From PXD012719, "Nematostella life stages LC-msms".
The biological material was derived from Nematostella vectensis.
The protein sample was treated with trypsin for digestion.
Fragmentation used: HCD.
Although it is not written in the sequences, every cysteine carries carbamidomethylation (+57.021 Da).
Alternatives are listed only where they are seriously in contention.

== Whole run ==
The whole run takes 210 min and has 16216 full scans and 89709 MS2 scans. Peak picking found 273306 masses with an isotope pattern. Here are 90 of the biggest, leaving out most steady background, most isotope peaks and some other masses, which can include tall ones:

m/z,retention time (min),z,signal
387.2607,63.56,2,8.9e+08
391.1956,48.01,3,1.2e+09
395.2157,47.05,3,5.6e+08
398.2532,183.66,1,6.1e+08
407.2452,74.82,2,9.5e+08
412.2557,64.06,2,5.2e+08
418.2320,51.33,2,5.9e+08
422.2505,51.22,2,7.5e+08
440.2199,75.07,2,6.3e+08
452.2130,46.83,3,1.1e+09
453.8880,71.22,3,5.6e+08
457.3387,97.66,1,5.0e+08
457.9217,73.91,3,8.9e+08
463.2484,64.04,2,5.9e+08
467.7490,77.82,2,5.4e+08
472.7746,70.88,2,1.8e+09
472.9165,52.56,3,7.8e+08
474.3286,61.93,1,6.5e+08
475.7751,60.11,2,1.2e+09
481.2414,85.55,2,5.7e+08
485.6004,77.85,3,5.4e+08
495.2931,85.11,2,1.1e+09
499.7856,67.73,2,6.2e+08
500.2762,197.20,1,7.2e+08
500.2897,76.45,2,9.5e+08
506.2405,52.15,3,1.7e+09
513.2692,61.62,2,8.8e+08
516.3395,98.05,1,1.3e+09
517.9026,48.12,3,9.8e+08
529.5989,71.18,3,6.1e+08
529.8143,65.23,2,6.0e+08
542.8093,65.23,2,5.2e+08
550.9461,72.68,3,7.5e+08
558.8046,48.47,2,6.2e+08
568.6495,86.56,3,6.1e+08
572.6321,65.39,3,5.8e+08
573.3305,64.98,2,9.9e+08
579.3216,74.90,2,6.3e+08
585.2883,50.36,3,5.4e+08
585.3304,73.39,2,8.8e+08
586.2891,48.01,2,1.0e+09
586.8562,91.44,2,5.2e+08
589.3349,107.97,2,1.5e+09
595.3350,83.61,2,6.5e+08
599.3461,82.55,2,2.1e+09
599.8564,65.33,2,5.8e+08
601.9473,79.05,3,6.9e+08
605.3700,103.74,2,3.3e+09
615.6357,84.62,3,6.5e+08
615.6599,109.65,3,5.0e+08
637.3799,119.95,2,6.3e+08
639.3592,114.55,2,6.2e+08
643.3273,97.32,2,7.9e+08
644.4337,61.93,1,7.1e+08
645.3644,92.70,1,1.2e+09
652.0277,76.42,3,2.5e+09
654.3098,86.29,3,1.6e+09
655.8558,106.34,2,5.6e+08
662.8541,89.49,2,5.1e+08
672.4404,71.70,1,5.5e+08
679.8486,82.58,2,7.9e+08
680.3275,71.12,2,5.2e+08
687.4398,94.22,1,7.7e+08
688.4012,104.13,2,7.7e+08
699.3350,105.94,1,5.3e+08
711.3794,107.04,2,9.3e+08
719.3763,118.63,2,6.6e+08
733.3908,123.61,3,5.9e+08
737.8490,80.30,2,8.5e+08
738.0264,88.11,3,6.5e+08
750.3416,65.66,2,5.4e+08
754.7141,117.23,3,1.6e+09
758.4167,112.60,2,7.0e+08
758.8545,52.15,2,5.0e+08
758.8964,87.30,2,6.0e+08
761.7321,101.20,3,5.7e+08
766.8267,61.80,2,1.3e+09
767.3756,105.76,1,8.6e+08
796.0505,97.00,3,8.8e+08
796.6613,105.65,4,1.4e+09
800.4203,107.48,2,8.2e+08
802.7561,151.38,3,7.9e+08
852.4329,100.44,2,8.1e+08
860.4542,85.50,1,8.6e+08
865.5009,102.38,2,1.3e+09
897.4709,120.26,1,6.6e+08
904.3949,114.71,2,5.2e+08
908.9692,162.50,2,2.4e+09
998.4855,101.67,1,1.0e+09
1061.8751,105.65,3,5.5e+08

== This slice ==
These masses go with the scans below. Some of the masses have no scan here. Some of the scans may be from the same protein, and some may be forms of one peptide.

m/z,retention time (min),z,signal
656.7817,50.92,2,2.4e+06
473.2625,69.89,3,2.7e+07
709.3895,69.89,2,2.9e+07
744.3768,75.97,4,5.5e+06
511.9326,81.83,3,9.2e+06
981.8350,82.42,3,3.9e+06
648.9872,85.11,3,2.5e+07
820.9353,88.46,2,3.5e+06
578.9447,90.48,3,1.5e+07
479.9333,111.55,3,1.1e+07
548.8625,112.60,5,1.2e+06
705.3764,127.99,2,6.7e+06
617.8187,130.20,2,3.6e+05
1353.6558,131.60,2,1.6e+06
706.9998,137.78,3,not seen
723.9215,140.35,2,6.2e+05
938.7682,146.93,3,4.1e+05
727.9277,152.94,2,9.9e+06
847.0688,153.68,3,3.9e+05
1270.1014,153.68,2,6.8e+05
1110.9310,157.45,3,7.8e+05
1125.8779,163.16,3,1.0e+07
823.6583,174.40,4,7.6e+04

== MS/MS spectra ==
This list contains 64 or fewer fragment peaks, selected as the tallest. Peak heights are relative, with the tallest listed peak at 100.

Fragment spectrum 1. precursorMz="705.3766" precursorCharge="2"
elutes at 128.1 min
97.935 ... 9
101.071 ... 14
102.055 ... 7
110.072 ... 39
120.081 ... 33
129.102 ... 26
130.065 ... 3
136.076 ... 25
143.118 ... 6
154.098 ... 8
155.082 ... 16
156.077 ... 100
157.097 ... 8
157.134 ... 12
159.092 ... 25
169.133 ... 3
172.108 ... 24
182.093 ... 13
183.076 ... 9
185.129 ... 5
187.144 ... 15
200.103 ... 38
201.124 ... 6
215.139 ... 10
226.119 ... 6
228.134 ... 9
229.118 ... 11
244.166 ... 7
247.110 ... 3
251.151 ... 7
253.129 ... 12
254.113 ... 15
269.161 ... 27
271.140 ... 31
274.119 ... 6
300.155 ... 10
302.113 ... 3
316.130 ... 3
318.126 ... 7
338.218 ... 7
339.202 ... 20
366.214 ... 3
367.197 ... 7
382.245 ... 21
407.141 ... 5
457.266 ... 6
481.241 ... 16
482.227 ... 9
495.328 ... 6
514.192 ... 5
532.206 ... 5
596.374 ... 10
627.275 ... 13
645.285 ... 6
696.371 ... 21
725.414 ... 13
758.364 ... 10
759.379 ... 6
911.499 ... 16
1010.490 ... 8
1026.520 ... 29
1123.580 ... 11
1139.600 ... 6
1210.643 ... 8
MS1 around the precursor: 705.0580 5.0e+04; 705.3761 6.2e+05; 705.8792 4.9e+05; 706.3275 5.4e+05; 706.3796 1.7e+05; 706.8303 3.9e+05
Proposed sequence: QAAIDWETILLH 99%
From: Uncharacterized protein (NEMVEDRAFT_v1g201975, A7RTM3)
Fragment ions:
156.08	y(1)
269.16	y(2)
382.25	y(3)
495.33	y(4)
596.37	y(5)
725.41	y(6)
911.50	y(7)
1026.52	y(8)
1139.60	y(9)
1210.64	y(10)
200.10	b(2)
271.14	b(3)
251.15	y(2)-H2O
182.09	b(2)-H2O
183.08	b(2)-NH3
253.13	b(3)-H2O
254.11	b(3)-NH3
366.21	b(4)-H2O
367.20	b(4)-NH3
481.24	b(5)-H2O
482.23	b(5)-NH3
1010.49	b(9)-H2O
1123.58	b(10)-H2O
101.07	a(1)
172.11	a(2)
696.37	prec-H2O++
157.13	int AI-CO
185.13	int AI
187.14	int TI-CO
201.12	int ID-CO
215.14	int TI
229.12	int ID
274.12	int DW-CO
300.16	int AID
302.11	int DW
316.13	int WE
457.27	int ETIL
532.21	int DWET
102.06	imm E
110.07	imm H
159.09	imm W

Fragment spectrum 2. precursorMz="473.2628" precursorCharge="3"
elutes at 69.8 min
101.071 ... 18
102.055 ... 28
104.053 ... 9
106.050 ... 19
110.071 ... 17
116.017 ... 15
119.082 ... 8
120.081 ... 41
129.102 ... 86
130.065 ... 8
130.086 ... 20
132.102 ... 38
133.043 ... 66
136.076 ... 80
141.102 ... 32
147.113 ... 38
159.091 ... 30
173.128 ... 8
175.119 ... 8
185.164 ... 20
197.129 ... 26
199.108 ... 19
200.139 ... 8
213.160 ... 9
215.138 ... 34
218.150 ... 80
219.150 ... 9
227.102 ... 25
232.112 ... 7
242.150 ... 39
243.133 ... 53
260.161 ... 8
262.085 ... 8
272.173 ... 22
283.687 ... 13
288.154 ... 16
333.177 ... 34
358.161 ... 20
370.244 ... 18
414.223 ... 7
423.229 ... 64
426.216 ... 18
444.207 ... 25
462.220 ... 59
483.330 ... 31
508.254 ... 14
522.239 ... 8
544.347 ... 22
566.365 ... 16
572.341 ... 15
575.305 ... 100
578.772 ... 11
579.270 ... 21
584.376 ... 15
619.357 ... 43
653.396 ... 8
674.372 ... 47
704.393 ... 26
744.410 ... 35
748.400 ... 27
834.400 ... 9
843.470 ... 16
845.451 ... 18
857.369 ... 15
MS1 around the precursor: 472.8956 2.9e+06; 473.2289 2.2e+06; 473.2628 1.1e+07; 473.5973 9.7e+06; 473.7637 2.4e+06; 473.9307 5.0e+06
Proposed sequence: KLQITCVIEDAK 99%
From: Elongation factor 1-delta (NEMVEDRAFT_v1g219557, A7SYL3)
Fragment ions:
147.11	y(1)
218.15	y(2)
333.18	y(3)
462.22	y(4)
575.31	y(5)
288.15	y(5)++
674.37	y(6)
834.40	y(7)
370.24	b(3)
483.33	b(4)
584.38	b(5)
744.41	b(6)
843.47	b(7)
129.10	y(1)-H2O
130.09	y(1)-NH3
200.14	y(2)-H2O
444.21	y(4)-H2O
566.37	b(5)-H2O
283.69	b(5)-H2O++
358.16	int IED
101.07	imm Q
102.06	imm E
133.04	imm C(cam)

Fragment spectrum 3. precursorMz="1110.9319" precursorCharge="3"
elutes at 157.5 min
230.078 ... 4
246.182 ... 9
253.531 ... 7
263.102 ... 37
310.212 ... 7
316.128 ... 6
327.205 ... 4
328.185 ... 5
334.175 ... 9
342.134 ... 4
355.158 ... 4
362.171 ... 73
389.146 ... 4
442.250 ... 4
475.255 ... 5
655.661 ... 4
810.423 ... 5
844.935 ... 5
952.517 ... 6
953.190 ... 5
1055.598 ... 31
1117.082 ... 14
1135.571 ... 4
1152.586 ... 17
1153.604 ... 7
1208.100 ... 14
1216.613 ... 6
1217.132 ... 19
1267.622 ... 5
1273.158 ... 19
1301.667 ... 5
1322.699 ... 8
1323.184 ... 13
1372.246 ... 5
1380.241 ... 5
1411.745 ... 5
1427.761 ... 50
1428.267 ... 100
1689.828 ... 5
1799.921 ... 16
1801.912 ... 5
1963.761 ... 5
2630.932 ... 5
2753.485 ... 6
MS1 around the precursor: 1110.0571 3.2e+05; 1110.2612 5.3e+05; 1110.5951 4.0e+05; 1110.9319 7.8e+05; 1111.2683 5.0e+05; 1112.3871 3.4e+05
Proposed sequence: FDVLPLVLQAGGERPEYFEIPEDLILEVK at M+2 90%
From: Nitric oxide synthase (NEMVEDRAFT_v1g110599, A7SA75)
Fragment ions:
246.18	y(2)
1055.60	y(9)
1117.08	y(19)++
1152.59	y(20)++
1216.61	y(21)++
1273.16	y(22)++
1322.70	y(23)++
1427.76	y(25)++
263.10	b(2)
362.17	b(3)
475.26	b(4)
1208.10	y(21)-NH3++
334.18	a(3)
310.21	int VLP
328.19	int DVL
1428.27	y(25)++ iso1

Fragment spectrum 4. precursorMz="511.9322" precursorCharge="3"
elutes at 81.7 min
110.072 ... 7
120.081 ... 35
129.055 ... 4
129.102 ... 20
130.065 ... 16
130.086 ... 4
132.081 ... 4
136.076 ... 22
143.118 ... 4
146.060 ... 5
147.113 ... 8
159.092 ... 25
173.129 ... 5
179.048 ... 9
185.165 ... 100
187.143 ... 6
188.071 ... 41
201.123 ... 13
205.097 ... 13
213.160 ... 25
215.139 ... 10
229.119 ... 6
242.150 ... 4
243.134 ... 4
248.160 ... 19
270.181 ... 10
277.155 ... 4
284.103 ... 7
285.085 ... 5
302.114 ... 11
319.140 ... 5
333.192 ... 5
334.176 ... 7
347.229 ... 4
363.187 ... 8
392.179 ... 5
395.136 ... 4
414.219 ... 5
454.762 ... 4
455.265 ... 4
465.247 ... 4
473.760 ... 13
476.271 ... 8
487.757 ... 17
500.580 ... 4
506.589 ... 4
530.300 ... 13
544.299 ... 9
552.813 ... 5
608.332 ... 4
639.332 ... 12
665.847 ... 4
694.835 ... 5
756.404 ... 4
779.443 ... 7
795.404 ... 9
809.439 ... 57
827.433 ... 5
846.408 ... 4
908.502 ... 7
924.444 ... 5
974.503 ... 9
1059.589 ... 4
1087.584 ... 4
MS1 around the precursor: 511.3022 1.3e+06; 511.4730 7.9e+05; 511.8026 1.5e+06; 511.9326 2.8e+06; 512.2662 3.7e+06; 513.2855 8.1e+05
Proposed sequence: M[Oxidation]LADLFLHAFDPK 85%
From: Nitric oxide synthase (NEMVEDRAFT_v1g110599, A7SA75)
Fragment ions:
147.11	y(1)
827.43	y(7)
414.22	y(7)++
974.50	y(8)
487.76	y(8)++
1087.58	y(9)
544.30	y(9)++
129.10	y(1)-H2O
130.09	y(1)-NH3
809.44	y(7)-H2O
110.07	imm H
120.08	imm F

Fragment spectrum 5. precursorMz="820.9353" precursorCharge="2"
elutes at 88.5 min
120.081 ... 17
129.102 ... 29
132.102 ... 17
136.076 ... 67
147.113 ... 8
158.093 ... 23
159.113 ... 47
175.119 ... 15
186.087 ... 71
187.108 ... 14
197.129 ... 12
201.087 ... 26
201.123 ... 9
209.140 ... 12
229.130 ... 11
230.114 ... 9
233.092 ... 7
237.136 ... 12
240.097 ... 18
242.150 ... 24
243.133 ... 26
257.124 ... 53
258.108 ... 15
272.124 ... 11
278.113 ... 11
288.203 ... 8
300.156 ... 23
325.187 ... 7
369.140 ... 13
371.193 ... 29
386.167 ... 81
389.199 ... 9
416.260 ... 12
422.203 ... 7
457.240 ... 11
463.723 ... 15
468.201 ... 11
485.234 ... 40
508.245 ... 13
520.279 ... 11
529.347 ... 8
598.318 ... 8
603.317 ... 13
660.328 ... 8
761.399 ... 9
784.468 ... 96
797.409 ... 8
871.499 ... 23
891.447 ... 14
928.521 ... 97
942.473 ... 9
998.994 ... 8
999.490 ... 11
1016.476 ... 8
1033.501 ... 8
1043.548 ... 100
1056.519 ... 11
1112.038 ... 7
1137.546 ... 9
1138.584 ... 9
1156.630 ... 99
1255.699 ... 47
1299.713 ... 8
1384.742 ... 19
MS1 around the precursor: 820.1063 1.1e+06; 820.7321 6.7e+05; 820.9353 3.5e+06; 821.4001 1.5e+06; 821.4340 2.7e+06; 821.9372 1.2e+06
Proposed sequence: NAAEVLDGSPSALQLR 99%
From: Band 7 domain-containing protein (NEMVEDRAFT_v1g218685, A7SWR9)
Fragment ions:
175.12	y(1)
288.20	y(2)
416.26	y(3)
529.35	y(4)
784.47	y(7)
871.50	y(8)
928.52	y(9)
1043.55	y(10)
1156.63	y(11)
1255.70	y(12)
1384.74	y(13)
186.09	b(2)
257.12	b(3)
386.17	b(4)
485.23	b(5)
598.32	b(6)
240.10	b(3)-NH3
369.14	b(4)-NH3
158.09	a(2)
229.13	a(3)
457.24	a(5)
201.09	int AE
242.15	int LQ
272.12	int AAE
300.16	int AEV
371.19	int AAEV

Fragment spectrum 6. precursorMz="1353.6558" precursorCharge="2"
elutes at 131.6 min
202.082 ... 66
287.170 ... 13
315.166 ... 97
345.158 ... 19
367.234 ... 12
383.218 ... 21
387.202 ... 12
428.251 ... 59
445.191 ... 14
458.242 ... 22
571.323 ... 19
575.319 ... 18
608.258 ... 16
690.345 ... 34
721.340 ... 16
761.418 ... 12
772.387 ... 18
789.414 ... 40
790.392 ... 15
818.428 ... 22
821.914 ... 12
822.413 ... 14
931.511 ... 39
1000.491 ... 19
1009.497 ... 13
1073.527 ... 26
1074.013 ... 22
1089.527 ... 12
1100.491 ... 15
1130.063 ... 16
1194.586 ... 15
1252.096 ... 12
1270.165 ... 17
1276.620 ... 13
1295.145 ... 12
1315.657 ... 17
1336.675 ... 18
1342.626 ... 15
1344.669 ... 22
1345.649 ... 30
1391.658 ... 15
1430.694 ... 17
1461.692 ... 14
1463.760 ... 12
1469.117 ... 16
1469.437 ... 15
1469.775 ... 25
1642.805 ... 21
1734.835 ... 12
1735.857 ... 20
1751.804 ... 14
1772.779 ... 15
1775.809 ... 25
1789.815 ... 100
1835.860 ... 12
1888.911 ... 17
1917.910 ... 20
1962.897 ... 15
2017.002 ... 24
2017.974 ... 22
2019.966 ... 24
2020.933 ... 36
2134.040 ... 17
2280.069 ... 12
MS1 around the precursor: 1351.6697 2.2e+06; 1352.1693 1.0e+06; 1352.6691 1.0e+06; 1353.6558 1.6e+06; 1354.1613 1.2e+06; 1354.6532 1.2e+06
Proposed sequence: SNIIFDVKPWDDETDLKELENSV 99%
From: Elongation factor 1-delta (NEMVEDRAFT_v1g219557, A7SYL3)
Fragment ions:
818.43	y(7)
931.51	y(8)
1276.62	y(11)
1391.66	y(12)
1789.82	y(15)
1917.91	y(16)
202.08	b(2)
315.17	b(3)
428.25	b(4)
575.32	b(5)
690.35	b(6)
789.41	b(7)
1315.66	b(11)
1430.69	b(12)
1775.81	b(15)
1888.91	b(16)
2017.00	b(17)
1073.53	b(18)++
1130.06	b(19)++
1194.59	b(20)++
1772.78	y(15)-NH3
772.39	b(7)-NH3
1000.49	b(17)-NH3++
287.17	a(3)
761.42	a(7)
1344.67	prec-H2O++

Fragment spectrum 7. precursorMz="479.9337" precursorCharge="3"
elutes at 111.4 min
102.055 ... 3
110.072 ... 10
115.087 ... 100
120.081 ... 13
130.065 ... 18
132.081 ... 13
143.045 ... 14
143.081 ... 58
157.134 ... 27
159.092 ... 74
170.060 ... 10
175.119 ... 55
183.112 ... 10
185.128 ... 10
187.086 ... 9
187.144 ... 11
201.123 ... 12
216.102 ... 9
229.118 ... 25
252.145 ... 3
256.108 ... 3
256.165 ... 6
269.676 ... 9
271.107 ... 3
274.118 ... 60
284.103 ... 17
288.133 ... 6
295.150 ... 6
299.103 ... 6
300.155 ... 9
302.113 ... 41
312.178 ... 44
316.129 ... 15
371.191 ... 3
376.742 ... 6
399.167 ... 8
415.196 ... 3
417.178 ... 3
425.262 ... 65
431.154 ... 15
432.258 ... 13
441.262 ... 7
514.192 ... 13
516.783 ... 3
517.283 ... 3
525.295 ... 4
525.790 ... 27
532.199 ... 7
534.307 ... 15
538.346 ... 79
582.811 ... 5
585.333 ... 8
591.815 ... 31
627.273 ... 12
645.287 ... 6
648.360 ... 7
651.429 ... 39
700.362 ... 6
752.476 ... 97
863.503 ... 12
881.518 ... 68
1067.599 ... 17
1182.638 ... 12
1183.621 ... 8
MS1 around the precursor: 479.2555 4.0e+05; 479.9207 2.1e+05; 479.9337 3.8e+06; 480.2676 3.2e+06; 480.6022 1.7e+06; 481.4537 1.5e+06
Proposed sequence: AAIDWETILLHR 99%
From: Uncharacterized protein (NEMVEDRAFT_v1g201975, A7RTM3)
Fragment ions:
175.12	y(1)
312.18	y(2)
425.26	y(3)
538.35	y(4)
269.68	y(4)++
651.43	y(5)
752.48	y(6)
376.74	y(6)++
881.52	y(7)
441.26	y(7)++
1067.60	y(8)
534.31	y(8)++
1182.64	y(9)
591.82	y(9)++
648.36	y(10)++
143.08	b(2)
256.17	b(3)
371.19	b(4)
295.15	y(2)-NH3
863.50	y(7)-H2O
432.26	y(7)-H2O++
525.30	y(8)-H2O++
525.79	y(8)-NH3++
582.81	y(9)-H2O++
115.09	a(2)
157.13	int AI-CO
185.13	int AI
201.12	int ID-CO
229.12	int ID
274.12	int DW-CO
288.13	int WE-CO
300.16	int AID
302.11	int DW
316.13	int WE
399.17	int WET-H2O
415.20	int IDW
417.18	int WET
431.15	int DWE
532.20	int DWET
102.06	imm E
110.07	imm H
159.09	imm W

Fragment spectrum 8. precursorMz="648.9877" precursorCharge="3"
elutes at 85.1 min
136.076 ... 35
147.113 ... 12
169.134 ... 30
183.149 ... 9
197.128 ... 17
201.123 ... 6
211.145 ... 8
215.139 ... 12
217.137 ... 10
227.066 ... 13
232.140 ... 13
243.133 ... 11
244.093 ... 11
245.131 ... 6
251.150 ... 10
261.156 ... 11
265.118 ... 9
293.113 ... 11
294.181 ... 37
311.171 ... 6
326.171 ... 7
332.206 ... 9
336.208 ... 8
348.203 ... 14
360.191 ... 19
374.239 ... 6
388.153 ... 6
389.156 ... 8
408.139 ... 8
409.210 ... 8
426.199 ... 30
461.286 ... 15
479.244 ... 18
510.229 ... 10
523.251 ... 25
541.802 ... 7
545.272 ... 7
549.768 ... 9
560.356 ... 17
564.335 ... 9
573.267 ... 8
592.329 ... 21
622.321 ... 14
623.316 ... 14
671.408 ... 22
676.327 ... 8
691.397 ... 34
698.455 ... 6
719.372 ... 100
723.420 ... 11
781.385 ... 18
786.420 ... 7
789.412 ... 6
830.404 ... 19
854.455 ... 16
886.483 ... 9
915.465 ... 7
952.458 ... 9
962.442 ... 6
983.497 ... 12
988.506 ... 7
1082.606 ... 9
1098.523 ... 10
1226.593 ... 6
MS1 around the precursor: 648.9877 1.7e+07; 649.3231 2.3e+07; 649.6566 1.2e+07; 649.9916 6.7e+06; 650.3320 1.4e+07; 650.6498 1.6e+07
Proposed sequence: MPIHIVYEDQPVNDFK 99%
From: Uncharacterized protein (NEMVEDRAFT_v1g201975, A7RTM3)
Fragment ions:
147.11	y(1)
294.18	y(2)
409.21	y(3)
523.25	y(4)
622.32	y(5)
719.37	y(6)
360.19	y(6)++
479.24	b(4)
592.33	b(5)
691.40	b(6)
854.46	b(7)
983.50	b(8)
1098.52	b(9)
549.77	b(9)++
1226.59	b(10)
830.40	y(7)-NH3
564.34	a(5)
169.13	int PV-CO
183.15	int PI-CO
197.13	int PV
211.15	int PI
244.09	int DQ
251.15	int IH
265.12	int YE-CO
293.11	int YE
311.17	int PVN
348.20	int PIH
408.14	int YED
426.20	int PVND
461.29	int PIHI
560.36	int PIHIV
573.27	int PVNDF
723.42	int PIHIVY
136.08	imm Y

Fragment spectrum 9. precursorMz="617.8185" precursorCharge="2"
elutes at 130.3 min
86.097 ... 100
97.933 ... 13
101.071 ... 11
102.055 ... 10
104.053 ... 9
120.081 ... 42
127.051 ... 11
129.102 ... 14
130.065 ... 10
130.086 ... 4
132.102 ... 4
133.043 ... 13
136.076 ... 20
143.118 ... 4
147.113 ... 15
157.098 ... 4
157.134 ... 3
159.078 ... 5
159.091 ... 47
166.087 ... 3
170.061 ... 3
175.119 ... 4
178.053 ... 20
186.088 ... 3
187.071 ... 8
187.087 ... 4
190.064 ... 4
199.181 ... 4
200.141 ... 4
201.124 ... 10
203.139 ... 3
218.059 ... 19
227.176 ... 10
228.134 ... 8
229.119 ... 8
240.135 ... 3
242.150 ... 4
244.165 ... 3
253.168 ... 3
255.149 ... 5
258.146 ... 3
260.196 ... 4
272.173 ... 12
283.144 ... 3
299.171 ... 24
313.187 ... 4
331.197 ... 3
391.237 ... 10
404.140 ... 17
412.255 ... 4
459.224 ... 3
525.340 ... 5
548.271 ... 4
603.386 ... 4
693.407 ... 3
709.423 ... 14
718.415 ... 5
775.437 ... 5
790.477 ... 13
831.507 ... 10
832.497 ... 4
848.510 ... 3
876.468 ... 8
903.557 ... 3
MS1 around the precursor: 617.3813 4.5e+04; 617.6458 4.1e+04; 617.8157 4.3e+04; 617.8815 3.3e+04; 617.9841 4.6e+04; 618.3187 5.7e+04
Proposed sequence: CGWLDLVMIK 99%
From: Adenylosuccinate synthetase (NEMVEDRAFT_v1g247608, A7SV96)
Fragment ions:
147.11	y(1)
260.20	y(2)
391.24	y(3)
603.39	y(5)
718.42	y(6)
831.51	y(7)
218.06	b(2)
404.14	b(3)
129.10	y(1)-H2O
130.09	y(1)-NH3
133.04	a(1)
190.06	a(2)
201.12	int LD-CO
229.12	int LD
459.22	int DLVM
86.10	imm L/I
104.05	imm M
159.09	imm W

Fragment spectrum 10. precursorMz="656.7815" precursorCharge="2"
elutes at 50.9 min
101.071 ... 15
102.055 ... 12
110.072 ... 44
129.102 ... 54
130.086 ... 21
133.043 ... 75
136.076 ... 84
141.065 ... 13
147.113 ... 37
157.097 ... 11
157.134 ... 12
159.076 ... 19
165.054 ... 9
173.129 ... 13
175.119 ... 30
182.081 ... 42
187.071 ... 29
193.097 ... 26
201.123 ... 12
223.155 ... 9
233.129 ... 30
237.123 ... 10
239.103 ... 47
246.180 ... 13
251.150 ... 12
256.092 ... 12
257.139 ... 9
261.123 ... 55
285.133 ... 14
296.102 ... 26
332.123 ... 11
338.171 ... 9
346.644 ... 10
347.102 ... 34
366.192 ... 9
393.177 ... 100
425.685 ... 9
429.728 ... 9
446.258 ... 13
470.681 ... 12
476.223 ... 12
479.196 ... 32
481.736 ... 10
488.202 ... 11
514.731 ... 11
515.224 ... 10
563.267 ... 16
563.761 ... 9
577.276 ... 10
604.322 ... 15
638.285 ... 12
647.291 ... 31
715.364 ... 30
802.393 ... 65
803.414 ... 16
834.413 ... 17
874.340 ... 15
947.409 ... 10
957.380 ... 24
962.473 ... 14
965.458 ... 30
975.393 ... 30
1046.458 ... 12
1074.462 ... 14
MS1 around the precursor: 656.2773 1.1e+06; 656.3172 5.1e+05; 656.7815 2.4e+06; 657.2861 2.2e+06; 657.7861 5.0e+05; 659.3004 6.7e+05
Proposed sequence: NDRECQATVGY 99%
From: Metalloendopeptidase (NEMVEDRAFT_v1g1679, A7SYW4)
Fragment ions:
182.08	y(1)
239.10	y(2)
338.17	y(3)
515.22	b(4)
874.34	b(7)
975.39	b(8)
488.20	b(8)++
1074.46	b(9)
957.38	b(8)-H2O
479.20	b(8)-H2O++
101.07	imm Q
102.06	imm E
133.04	imm C(cam)
136.08	imm Y

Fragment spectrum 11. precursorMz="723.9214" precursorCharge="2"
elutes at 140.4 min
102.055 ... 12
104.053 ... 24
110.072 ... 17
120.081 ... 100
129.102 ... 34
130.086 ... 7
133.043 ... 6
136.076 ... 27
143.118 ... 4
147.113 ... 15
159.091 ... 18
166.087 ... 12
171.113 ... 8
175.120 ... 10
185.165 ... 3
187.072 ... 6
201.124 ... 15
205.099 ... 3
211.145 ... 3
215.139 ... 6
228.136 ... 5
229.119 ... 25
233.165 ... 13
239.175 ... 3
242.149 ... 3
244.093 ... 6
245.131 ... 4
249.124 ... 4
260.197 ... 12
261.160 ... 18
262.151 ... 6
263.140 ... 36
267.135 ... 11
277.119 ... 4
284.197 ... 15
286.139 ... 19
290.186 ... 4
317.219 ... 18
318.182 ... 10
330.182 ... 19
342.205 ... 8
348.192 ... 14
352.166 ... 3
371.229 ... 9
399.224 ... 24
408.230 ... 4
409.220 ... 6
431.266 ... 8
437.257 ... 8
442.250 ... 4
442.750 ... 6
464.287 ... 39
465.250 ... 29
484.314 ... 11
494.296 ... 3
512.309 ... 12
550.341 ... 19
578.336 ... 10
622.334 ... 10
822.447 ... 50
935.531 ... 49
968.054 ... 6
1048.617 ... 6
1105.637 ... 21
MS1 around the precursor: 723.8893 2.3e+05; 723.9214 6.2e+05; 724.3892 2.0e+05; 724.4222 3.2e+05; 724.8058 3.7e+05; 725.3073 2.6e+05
Proposed sequence: LDLGLLVTNVFSR 99%
From: Unspecific monooxygenase (NEMVEDRAFT_v1g197176, A7RHE7)
Fragment ions:
175.12	y(1)
262.15	y(2)
409.22	y(3)
622.33	y(5)
822.45	y(7)
935.53	y(8)
1048.62	y(9)
1105.64	y(10)
229.12	b(2)
342.21	b(3)
399.22	b(4)
512.31	b(5)
494.30	b(5)-H2O
201.12	a(2)
371.23	a(4)
484.31	a(5)
284.20	int LGL
286.14	int DLG
120.08	imm F

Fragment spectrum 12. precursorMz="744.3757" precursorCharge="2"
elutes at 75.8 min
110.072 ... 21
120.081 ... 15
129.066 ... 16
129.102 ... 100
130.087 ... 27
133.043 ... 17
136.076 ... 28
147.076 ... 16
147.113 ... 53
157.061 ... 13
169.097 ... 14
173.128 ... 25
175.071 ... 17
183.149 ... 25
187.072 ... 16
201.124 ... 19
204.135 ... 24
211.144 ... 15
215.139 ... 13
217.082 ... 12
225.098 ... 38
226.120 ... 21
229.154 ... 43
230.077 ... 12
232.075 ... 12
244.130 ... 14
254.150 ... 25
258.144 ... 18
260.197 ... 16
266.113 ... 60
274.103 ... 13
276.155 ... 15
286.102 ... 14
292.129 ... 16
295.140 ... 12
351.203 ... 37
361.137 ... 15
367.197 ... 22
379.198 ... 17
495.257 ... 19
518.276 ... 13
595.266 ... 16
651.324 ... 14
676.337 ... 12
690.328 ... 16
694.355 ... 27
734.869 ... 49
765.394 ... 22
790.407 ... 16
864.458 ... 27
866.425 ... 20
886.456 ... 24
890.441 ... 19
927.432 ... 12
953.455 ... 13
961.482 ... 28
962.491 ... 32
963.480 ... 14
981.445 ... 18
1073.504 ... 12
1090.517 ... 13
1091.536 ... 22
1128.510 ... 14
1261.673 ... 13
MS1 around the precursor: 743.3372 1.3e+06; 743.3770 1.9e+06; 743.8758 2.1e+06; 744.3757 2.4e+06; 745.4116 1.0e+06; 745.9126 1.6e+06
Proposed sequence: QGPLEATVADEVEK at M+2 60%; Q[Deamidated]GPLEATVADEVEK at M+1 30%
From: Unspecific monooxygenase (NEMVEDRAFT_v1g197176, A7RHE7)
Fragment ions under the best match:
147.11	y(1)
276.16	y(2)
690.33	y(6)
890.44	y(8)
961.48	y(9)
1090.52	y(10)
129.10	y(1)-H2O
130.09	y(1)-NH3
258.14	y(2)-H2O
1073.50	y(10)-NH3
266.11	b(3)-NH3
379.20	b(4)-NH3
734.87	prec-NH3++
962.49	y(9) iso1

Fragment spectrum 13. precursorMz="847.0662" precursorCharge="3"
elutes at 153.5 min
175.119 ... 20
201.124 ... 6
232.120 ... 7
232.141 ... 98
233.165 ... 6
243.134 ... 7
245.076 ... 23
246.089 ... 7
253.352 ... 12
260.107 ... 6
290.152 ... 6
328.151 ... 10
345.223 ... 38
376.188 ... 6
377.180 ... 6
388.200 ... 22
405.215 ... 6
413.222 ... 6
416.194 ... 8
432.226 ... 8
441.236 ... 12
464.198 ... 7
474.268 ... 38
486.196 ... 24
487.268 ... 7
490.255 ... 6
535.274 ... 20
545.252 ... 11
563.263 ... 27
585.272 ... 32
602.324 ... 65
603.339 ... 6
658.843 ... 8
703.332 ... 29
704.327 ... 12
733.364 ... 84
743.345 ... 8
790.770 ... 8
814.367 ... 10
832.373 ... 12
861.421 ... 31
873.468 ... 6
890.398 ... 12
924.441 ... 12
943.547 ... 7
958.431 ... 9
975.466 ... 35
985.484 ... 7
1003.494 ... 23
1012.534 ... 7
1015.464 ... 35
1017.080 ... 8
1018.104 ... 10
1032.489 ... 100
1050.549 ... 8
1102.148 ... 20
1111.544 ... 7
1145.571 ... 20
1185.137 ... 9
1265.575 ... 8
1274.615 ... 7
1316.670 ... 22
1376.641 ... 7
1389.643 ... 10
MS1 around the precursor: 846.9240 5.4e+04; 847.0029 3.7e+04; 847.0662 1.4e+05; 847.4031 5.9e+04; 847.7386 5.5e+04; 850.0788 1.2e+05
Proposed sequence: VGMGAFPTELFDELGNQMQEIGR 90%
From: Adenylosuccinate synthetase (NEMVEDRAFT_v1g247608, A7SV96)
Fragment ions:
175.12	y(1)
232.14	y(2)
345.22	y(3)
474.27	y(4)
602.32	y(5)
733.36	y(6)
861.42	y(7)
975.47	y(8)
1032.49	y(9)
1145.57	y(10)
1274.62	y(11)
1389.64	y(12)
416.19	b(5)
563.26	b(6)
890.40	b(9)
1003.49	b(10)
1265.58	b(12)
958.43	y(8)-NH3
1015.46	y(9)-NH3
545.25	b(6)-H2O
743.35	b(8)-H2O
985.48	b(10)-H2O
388.20	a(5)
243.13	int EL
245.08	int DE
246.09	int GMG
260.11	int QM
328.15	int PTE
376.19	int LFD
441.24	int PTEL
703.33	int PTELFD

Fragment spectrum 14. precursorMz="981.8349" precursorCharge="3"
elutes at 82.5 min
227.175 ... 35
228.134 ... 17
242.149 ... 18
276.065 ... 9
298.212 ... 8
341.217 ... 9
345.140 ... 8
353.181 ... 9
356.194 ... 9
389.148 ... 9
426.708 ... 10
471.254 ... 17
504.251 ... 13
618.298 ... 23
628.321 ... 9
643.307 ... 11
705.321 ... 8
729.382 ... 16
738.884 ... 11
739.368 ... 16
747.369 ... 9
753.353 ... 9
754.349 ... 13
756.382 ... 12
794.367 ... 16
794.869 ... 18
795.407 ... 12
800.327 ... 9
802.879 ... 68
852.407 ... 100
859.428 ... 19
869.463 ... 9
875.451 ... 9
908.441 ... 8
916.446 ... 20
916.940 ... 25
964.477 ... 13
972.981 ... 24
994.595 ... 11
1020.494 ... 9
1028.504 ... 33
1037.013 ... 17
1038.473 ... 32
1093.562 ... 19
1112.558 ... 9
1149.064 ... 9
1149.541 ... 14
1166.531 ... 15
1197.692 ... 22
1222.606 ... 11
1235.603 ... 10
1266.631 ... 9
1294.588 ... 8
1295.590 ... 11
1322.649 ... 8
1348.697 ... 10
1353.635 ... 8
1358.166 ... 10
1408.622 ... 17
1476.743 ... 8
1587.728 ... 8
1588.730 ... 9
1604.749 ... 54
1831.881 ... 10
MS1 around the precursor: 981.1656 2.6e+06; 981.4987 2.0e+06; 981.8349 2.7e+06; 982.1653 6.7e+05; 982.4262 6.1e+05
Proposed sequence: LLRENDEKMPIHIVYEDQPVNDFK at M+1 55%
From: Uncharacterized protein (NEMVEDRAFT_v1g201975, A7RTM3), if the peptide is right
Fragment ions:
1353.64	y(11)
972.98	y(16)++
227.18	b(2)
738.88	b(12)++
1112.56	b(18)++
1028.50	y(17)-NH3++

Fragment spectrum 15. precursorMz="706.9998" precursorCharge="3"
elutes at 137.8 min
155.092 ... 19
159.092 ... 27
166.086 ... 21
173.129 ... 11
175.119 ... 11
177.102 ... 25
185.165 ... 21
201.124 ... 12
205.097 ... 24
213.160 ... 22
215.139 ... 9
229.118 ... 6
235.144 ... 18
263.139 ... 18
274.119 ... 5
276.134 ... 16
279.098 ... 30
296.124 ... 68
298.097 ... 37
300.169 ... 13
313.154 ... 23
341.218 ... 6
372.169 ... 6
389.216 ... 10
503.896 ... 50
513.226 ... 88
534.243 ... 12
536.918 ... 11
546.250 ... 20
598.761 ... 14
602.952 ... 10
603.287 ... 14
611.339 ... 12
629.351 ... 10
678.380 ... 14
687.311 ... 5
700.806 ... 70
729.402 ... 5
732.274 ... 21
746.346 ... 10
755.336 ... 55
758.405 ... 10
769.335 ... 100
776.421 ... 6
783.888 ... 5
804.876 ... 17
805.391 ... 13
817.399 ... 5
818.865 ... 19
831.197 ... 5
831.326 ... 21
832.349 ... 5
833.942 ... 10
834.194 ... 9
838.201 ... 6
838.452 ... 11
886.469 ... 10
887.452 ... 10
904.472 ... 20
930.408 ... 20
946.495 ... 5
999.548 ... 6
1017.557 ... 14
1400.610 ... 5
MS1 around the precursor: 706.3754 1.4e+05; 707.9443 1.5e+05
Proposed sequence: HCSFAEVVHEFGHVIGFF 99%
From: Metalloendopeptidase (NEMVEDRAFT_v1g1679, A7SYW4)
Fragment ions:
166.09	y(1)
313.15	y(2)
298.10	b(2)
732.27	b(6)
930.41	b(8)
534.24	b(9)++
598.76	b(10)++
1400.61	b(12)
700.81	b(12)++
769.34	b(13)++
818.87	b(14)++

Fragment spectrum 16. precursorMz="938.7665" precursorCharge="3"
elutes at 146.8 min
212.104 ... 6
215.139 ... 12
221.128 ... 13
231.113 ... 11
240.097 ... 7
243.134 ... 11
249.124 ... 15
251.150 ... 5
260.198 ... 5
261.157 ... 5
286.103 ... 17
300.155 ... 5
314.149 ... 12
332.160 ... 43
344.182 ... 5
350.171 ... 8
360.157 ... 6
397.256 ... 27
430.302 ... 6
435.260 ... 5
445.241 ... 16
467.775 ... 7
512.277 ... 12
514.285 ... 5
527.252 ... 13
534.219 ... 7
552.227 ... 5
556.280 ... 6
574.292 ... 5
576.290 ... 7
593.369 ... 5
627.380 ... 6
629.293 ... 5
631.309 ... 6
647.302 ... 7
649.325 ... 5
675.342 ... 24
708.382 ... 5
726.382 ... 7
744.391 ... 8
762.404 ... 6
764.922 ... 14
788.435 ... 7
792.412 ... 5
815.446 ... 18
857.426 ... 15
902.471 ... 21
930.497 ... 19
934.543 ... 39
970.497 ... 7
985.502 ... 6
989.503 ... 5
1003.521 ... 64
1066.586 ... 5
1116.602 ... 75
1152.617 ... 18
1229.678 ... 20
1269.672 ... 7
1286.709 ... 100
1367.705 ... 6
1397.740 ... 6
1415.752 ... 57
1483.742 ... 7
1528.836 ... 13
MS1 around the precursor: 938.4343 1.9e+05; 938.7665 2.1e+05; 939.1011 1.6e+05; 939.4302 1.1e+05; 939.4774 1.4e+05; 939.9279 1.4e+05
Proposed sequence: DSTFTIVDYGCADGGTSMPLMYALVK at M+2 60%
From: Uncharacterized protein (NEMVEDRAFT_v1g201975, A7RTM3), if the peptide is right
Fragment ions:
430.30	y(4)
593.37	y(5)
934.54	y(8)
467.78	y(8)++
1152.62	y(10)
1367.71	y(13)
552.23	b(5)
286.10	b(3)-H2O
534.22	b(5)-H2O
647.30	b(6)-H2O

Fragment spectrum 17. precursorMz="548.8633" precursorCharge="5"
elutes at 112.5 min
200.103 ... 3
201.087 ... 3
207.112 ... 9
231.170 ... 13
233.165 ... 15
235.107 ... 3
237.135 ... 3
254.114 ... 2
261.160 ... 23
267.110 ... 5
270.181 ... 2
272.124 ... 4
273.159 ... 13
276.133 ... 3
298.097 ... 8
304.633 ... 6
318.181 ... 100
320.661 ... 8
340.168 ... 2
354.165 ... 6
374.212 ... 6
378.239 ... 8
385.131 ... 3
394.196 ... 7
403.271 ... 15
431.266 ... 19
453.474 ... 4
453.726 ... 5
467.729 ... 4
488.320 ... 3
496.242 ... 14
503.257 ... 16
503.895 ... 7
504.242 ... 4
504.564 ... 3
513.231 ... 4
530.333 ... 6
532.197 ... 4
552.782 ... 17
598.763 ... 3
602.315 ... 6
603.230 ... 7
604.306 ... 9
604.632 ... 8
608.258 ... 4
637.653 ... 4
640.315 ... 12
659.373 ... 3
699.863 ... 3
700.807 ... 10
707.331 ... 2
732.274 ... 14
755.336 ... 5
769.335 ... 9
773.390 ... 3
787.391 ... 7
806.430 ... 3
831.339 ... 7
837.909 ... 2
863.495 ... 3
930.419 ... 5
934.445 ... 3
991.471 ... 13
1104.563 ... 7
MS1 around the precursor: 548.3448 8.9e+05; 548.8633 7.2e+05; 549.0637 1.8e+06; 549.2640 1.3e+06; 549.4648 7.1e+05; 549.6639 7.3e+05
Against scan 15, this peptide measures about 621.30 Da heavier. The peaks in common include scan 15's b(2), b(6), b(8), b(10)++, b(12)++ and b(13)++. Moved by the same mass: that scan's y(1) to 787.39 (y(6) here), y(2) to 934.45 (y(7) here).
Proposed sequence: HCSFAEVVHEFGHVIGFFHEQAR 99%
From: Metalloendopeptidase (NEMVEDRAFT_v1g1679, A7SYW4)
Fragment ions:
374.21	y(3)
503.26	y(4)
640.32	y(5)
320.66	y(5)++
787.39	y(6)
394.20	y(6)++
934.45	y(7)
467.73	y(7)++
991.47	y(8)
496.24	y(8)++
1104.56	y(9)
552.78	y(9)++
602.32	y(10)++
604.31	y(15)+++
298.10	b(2)
385.13	b(3)
532.20	b(4)
603.23	b(5)
732.27	b(6)
831.34	b(7)
930.42	b(8)
598.76	b(10)++
700.81	b(12)++
769.34	b(13)++
513.23	b(13)+++
270.18	int VIG
318.18	int IGF

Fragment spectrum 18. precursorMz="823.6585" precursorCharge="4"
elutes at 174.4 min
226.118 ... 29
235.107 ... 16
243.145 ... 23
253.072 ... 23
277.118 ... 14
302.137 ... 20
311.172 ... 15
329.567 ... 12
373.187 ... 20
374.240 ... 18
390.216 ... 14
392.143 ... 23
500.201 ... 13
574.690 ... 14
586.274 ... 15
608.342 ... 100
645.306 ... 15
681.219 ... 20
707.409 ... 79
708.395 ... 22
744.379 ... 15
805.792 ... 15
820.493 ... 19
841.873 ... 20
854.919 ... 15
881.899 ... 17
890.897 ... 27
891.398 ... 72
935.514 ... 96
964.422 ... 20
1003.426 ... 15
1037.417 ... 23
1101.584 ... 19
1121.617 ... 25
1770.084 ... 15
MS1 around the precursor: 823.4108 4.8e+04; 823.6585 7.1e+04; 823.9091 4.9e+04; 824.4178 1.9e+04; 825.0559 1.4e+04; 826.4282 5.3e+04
Proposed sequence: VSTDDLIDKLCEFEDFIQSVDIVSFNKI at M+2 70%; VSTDDLIDKLCEFEDFIQ[Deamidated]SVDIVSFNKI at M+1 20%
From: Elongation factor 1-delta (NEMVEDRAFT_v1g219557, A7SYL3)
Fragment ions under the best match:
374.24	y(3)
608.34	y(5)
707.41	y(6)
820.49	y(7)
935.51	y(8)
1121.62	y(10)
744.38	b(7)
890.90	b(15)++
964.42	b(16)++
500.20	b(5)-H2O
881.90	b(15)-H2O++
235.11	int SF
243.15	int NK
277.12	int EF
302.14	int SVD
390.22	int FNK
392.14	int FED
891.40	b(15)++ iso1

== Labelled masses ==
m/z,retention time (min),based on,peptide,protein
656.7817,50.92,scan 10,NDRECQATVGY,Metalloendopeptidase (A7SYW4)
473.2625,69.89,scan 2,KLQITCVIEDAK,Elongation factor 1-delta (A7SYL3)
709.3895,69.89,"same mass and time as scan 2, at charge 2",KLQITCVIEDAK,Elongation factor 1-delta (A7SYL3)
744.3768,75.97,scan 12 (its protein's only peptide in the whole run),QGPLEATVADEVEK at M+2 (uncertain),Unspecific monooxygenase (A7RHE7) (rests on one peptide)
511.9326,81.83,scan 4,M[Oxidation]LADLFLHAFDPK,Nitric oxide synthase (A7SA75)
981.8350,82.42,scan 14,LLRENDEKMPIHIVYEDQPVNDFK at M+1 (uncertain),"Uncharacterized protein (A7RTM3), if the peptide is right"
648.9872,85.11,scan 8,MPIHIVYEDQPVNDFK,Uncharacterized protein (A7RTM3)
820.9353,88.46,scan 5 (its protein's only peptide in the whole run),NAAEVLDGSPSALQLR,Band 7 domain-containing protein (A7SWR9) (rests on one peptide)
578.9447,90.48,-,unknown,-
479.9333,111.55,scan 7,AAIDWETILLHR,Uncharacterized protein (A7RTM3)
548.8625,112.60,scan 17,HCSFAEVVHEFGHVIGFFHEQAR,Metalloendopeptidase (A7SYW4)
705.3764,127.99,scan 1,QAAIDWETILLH,Uncharacterized protein (A7RTM3)
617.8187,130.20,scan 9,CGWLDLVMIK,Adenylosuccinate synthetase (A7SV96)
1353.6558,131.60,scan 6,SNIIFDVKPWDDETDLKELENSV,Elongation factor 1-delta (A7SYL3)
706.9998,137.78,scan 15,HCSFAEVVHEFGHVIGFF,Metalloendopeptidase (A7SYW4)
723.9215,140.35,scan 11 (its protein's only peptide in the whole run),LDLGLLVTNVFSR,Unspecific monooxygenase (A7RHE7) (rests on one peptide)
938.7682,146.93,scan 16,DSTFTIVDYGCADGGTSMPLMYALVK at M+2 (uncertain),"Uncharacterized protein (A7RTM3), if the peptide is right"
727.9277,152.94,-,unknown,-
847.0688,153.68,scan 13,VGMGAFPTELFDELGNQMQEIGR,Adenylosuccinate synthetase (A7SV96)
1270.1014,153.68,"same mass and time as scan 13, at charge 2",VGMGAFPTELFDELGNQMQEIGR,Adenylosuccinate synthetase (A7SV96)
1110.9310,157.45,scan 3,FDVLPLVLQAGGERPEYFEIPEDLILEVK at M+2,Nitric oxide synthase (A7SA75)
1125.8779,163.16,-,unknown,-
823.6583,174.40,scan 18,VSTDDLIDKLCEFEDFIQSVDIVSFNKI at M+2 (uncertain),Elongation factor 1-delta (A7SYL3)

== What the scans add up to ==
- Scans 1, 7 and 8: 3 peptides of Uncharacterized protein (NEMVEDRAFT_v1g201975, A7RTM3). These scans cover residues 87-102 and 129-141 of its 155 residues. Scans 14 and 16 may belong here too.
- Scans 2, 6 and 18: 3 peptides of Elongation factor 1-delta (NEMVEDRAFT_v1g219557, A7SYL3). These scans cover residues 179-201 and 225-264 of its 264 residues.
- Scans 3 and 4: 2 peptides of Nitric oxide synthase (NEMVEDRAFT_v1g110599, A7SA75). These scans cover residues 246-274 and 500-512 of its 1118 residues.
- Scans 9 and 13: 2 peptides of Adenylosuccinate synthetase (NEMVEDRAFT_v1g247608, A7SV96). These scans cover residues 289-311 and 323-332 of its 441 residues.
- Scans 10, 15 and 17: 3 peptides of Metalloendopeptidase (NEMVEDRAFT_v1g1679, A7SYW4). These scans cover residues 31-41 and 58-80 of its 162 residues.
- Scans 11 and 12: 2 peptides of Unspecific monooxygenase (NEMVEDRAFT_v1g197176, A7RHE7). These scans cover residues 156-169 and 186-198 of its 515 residues.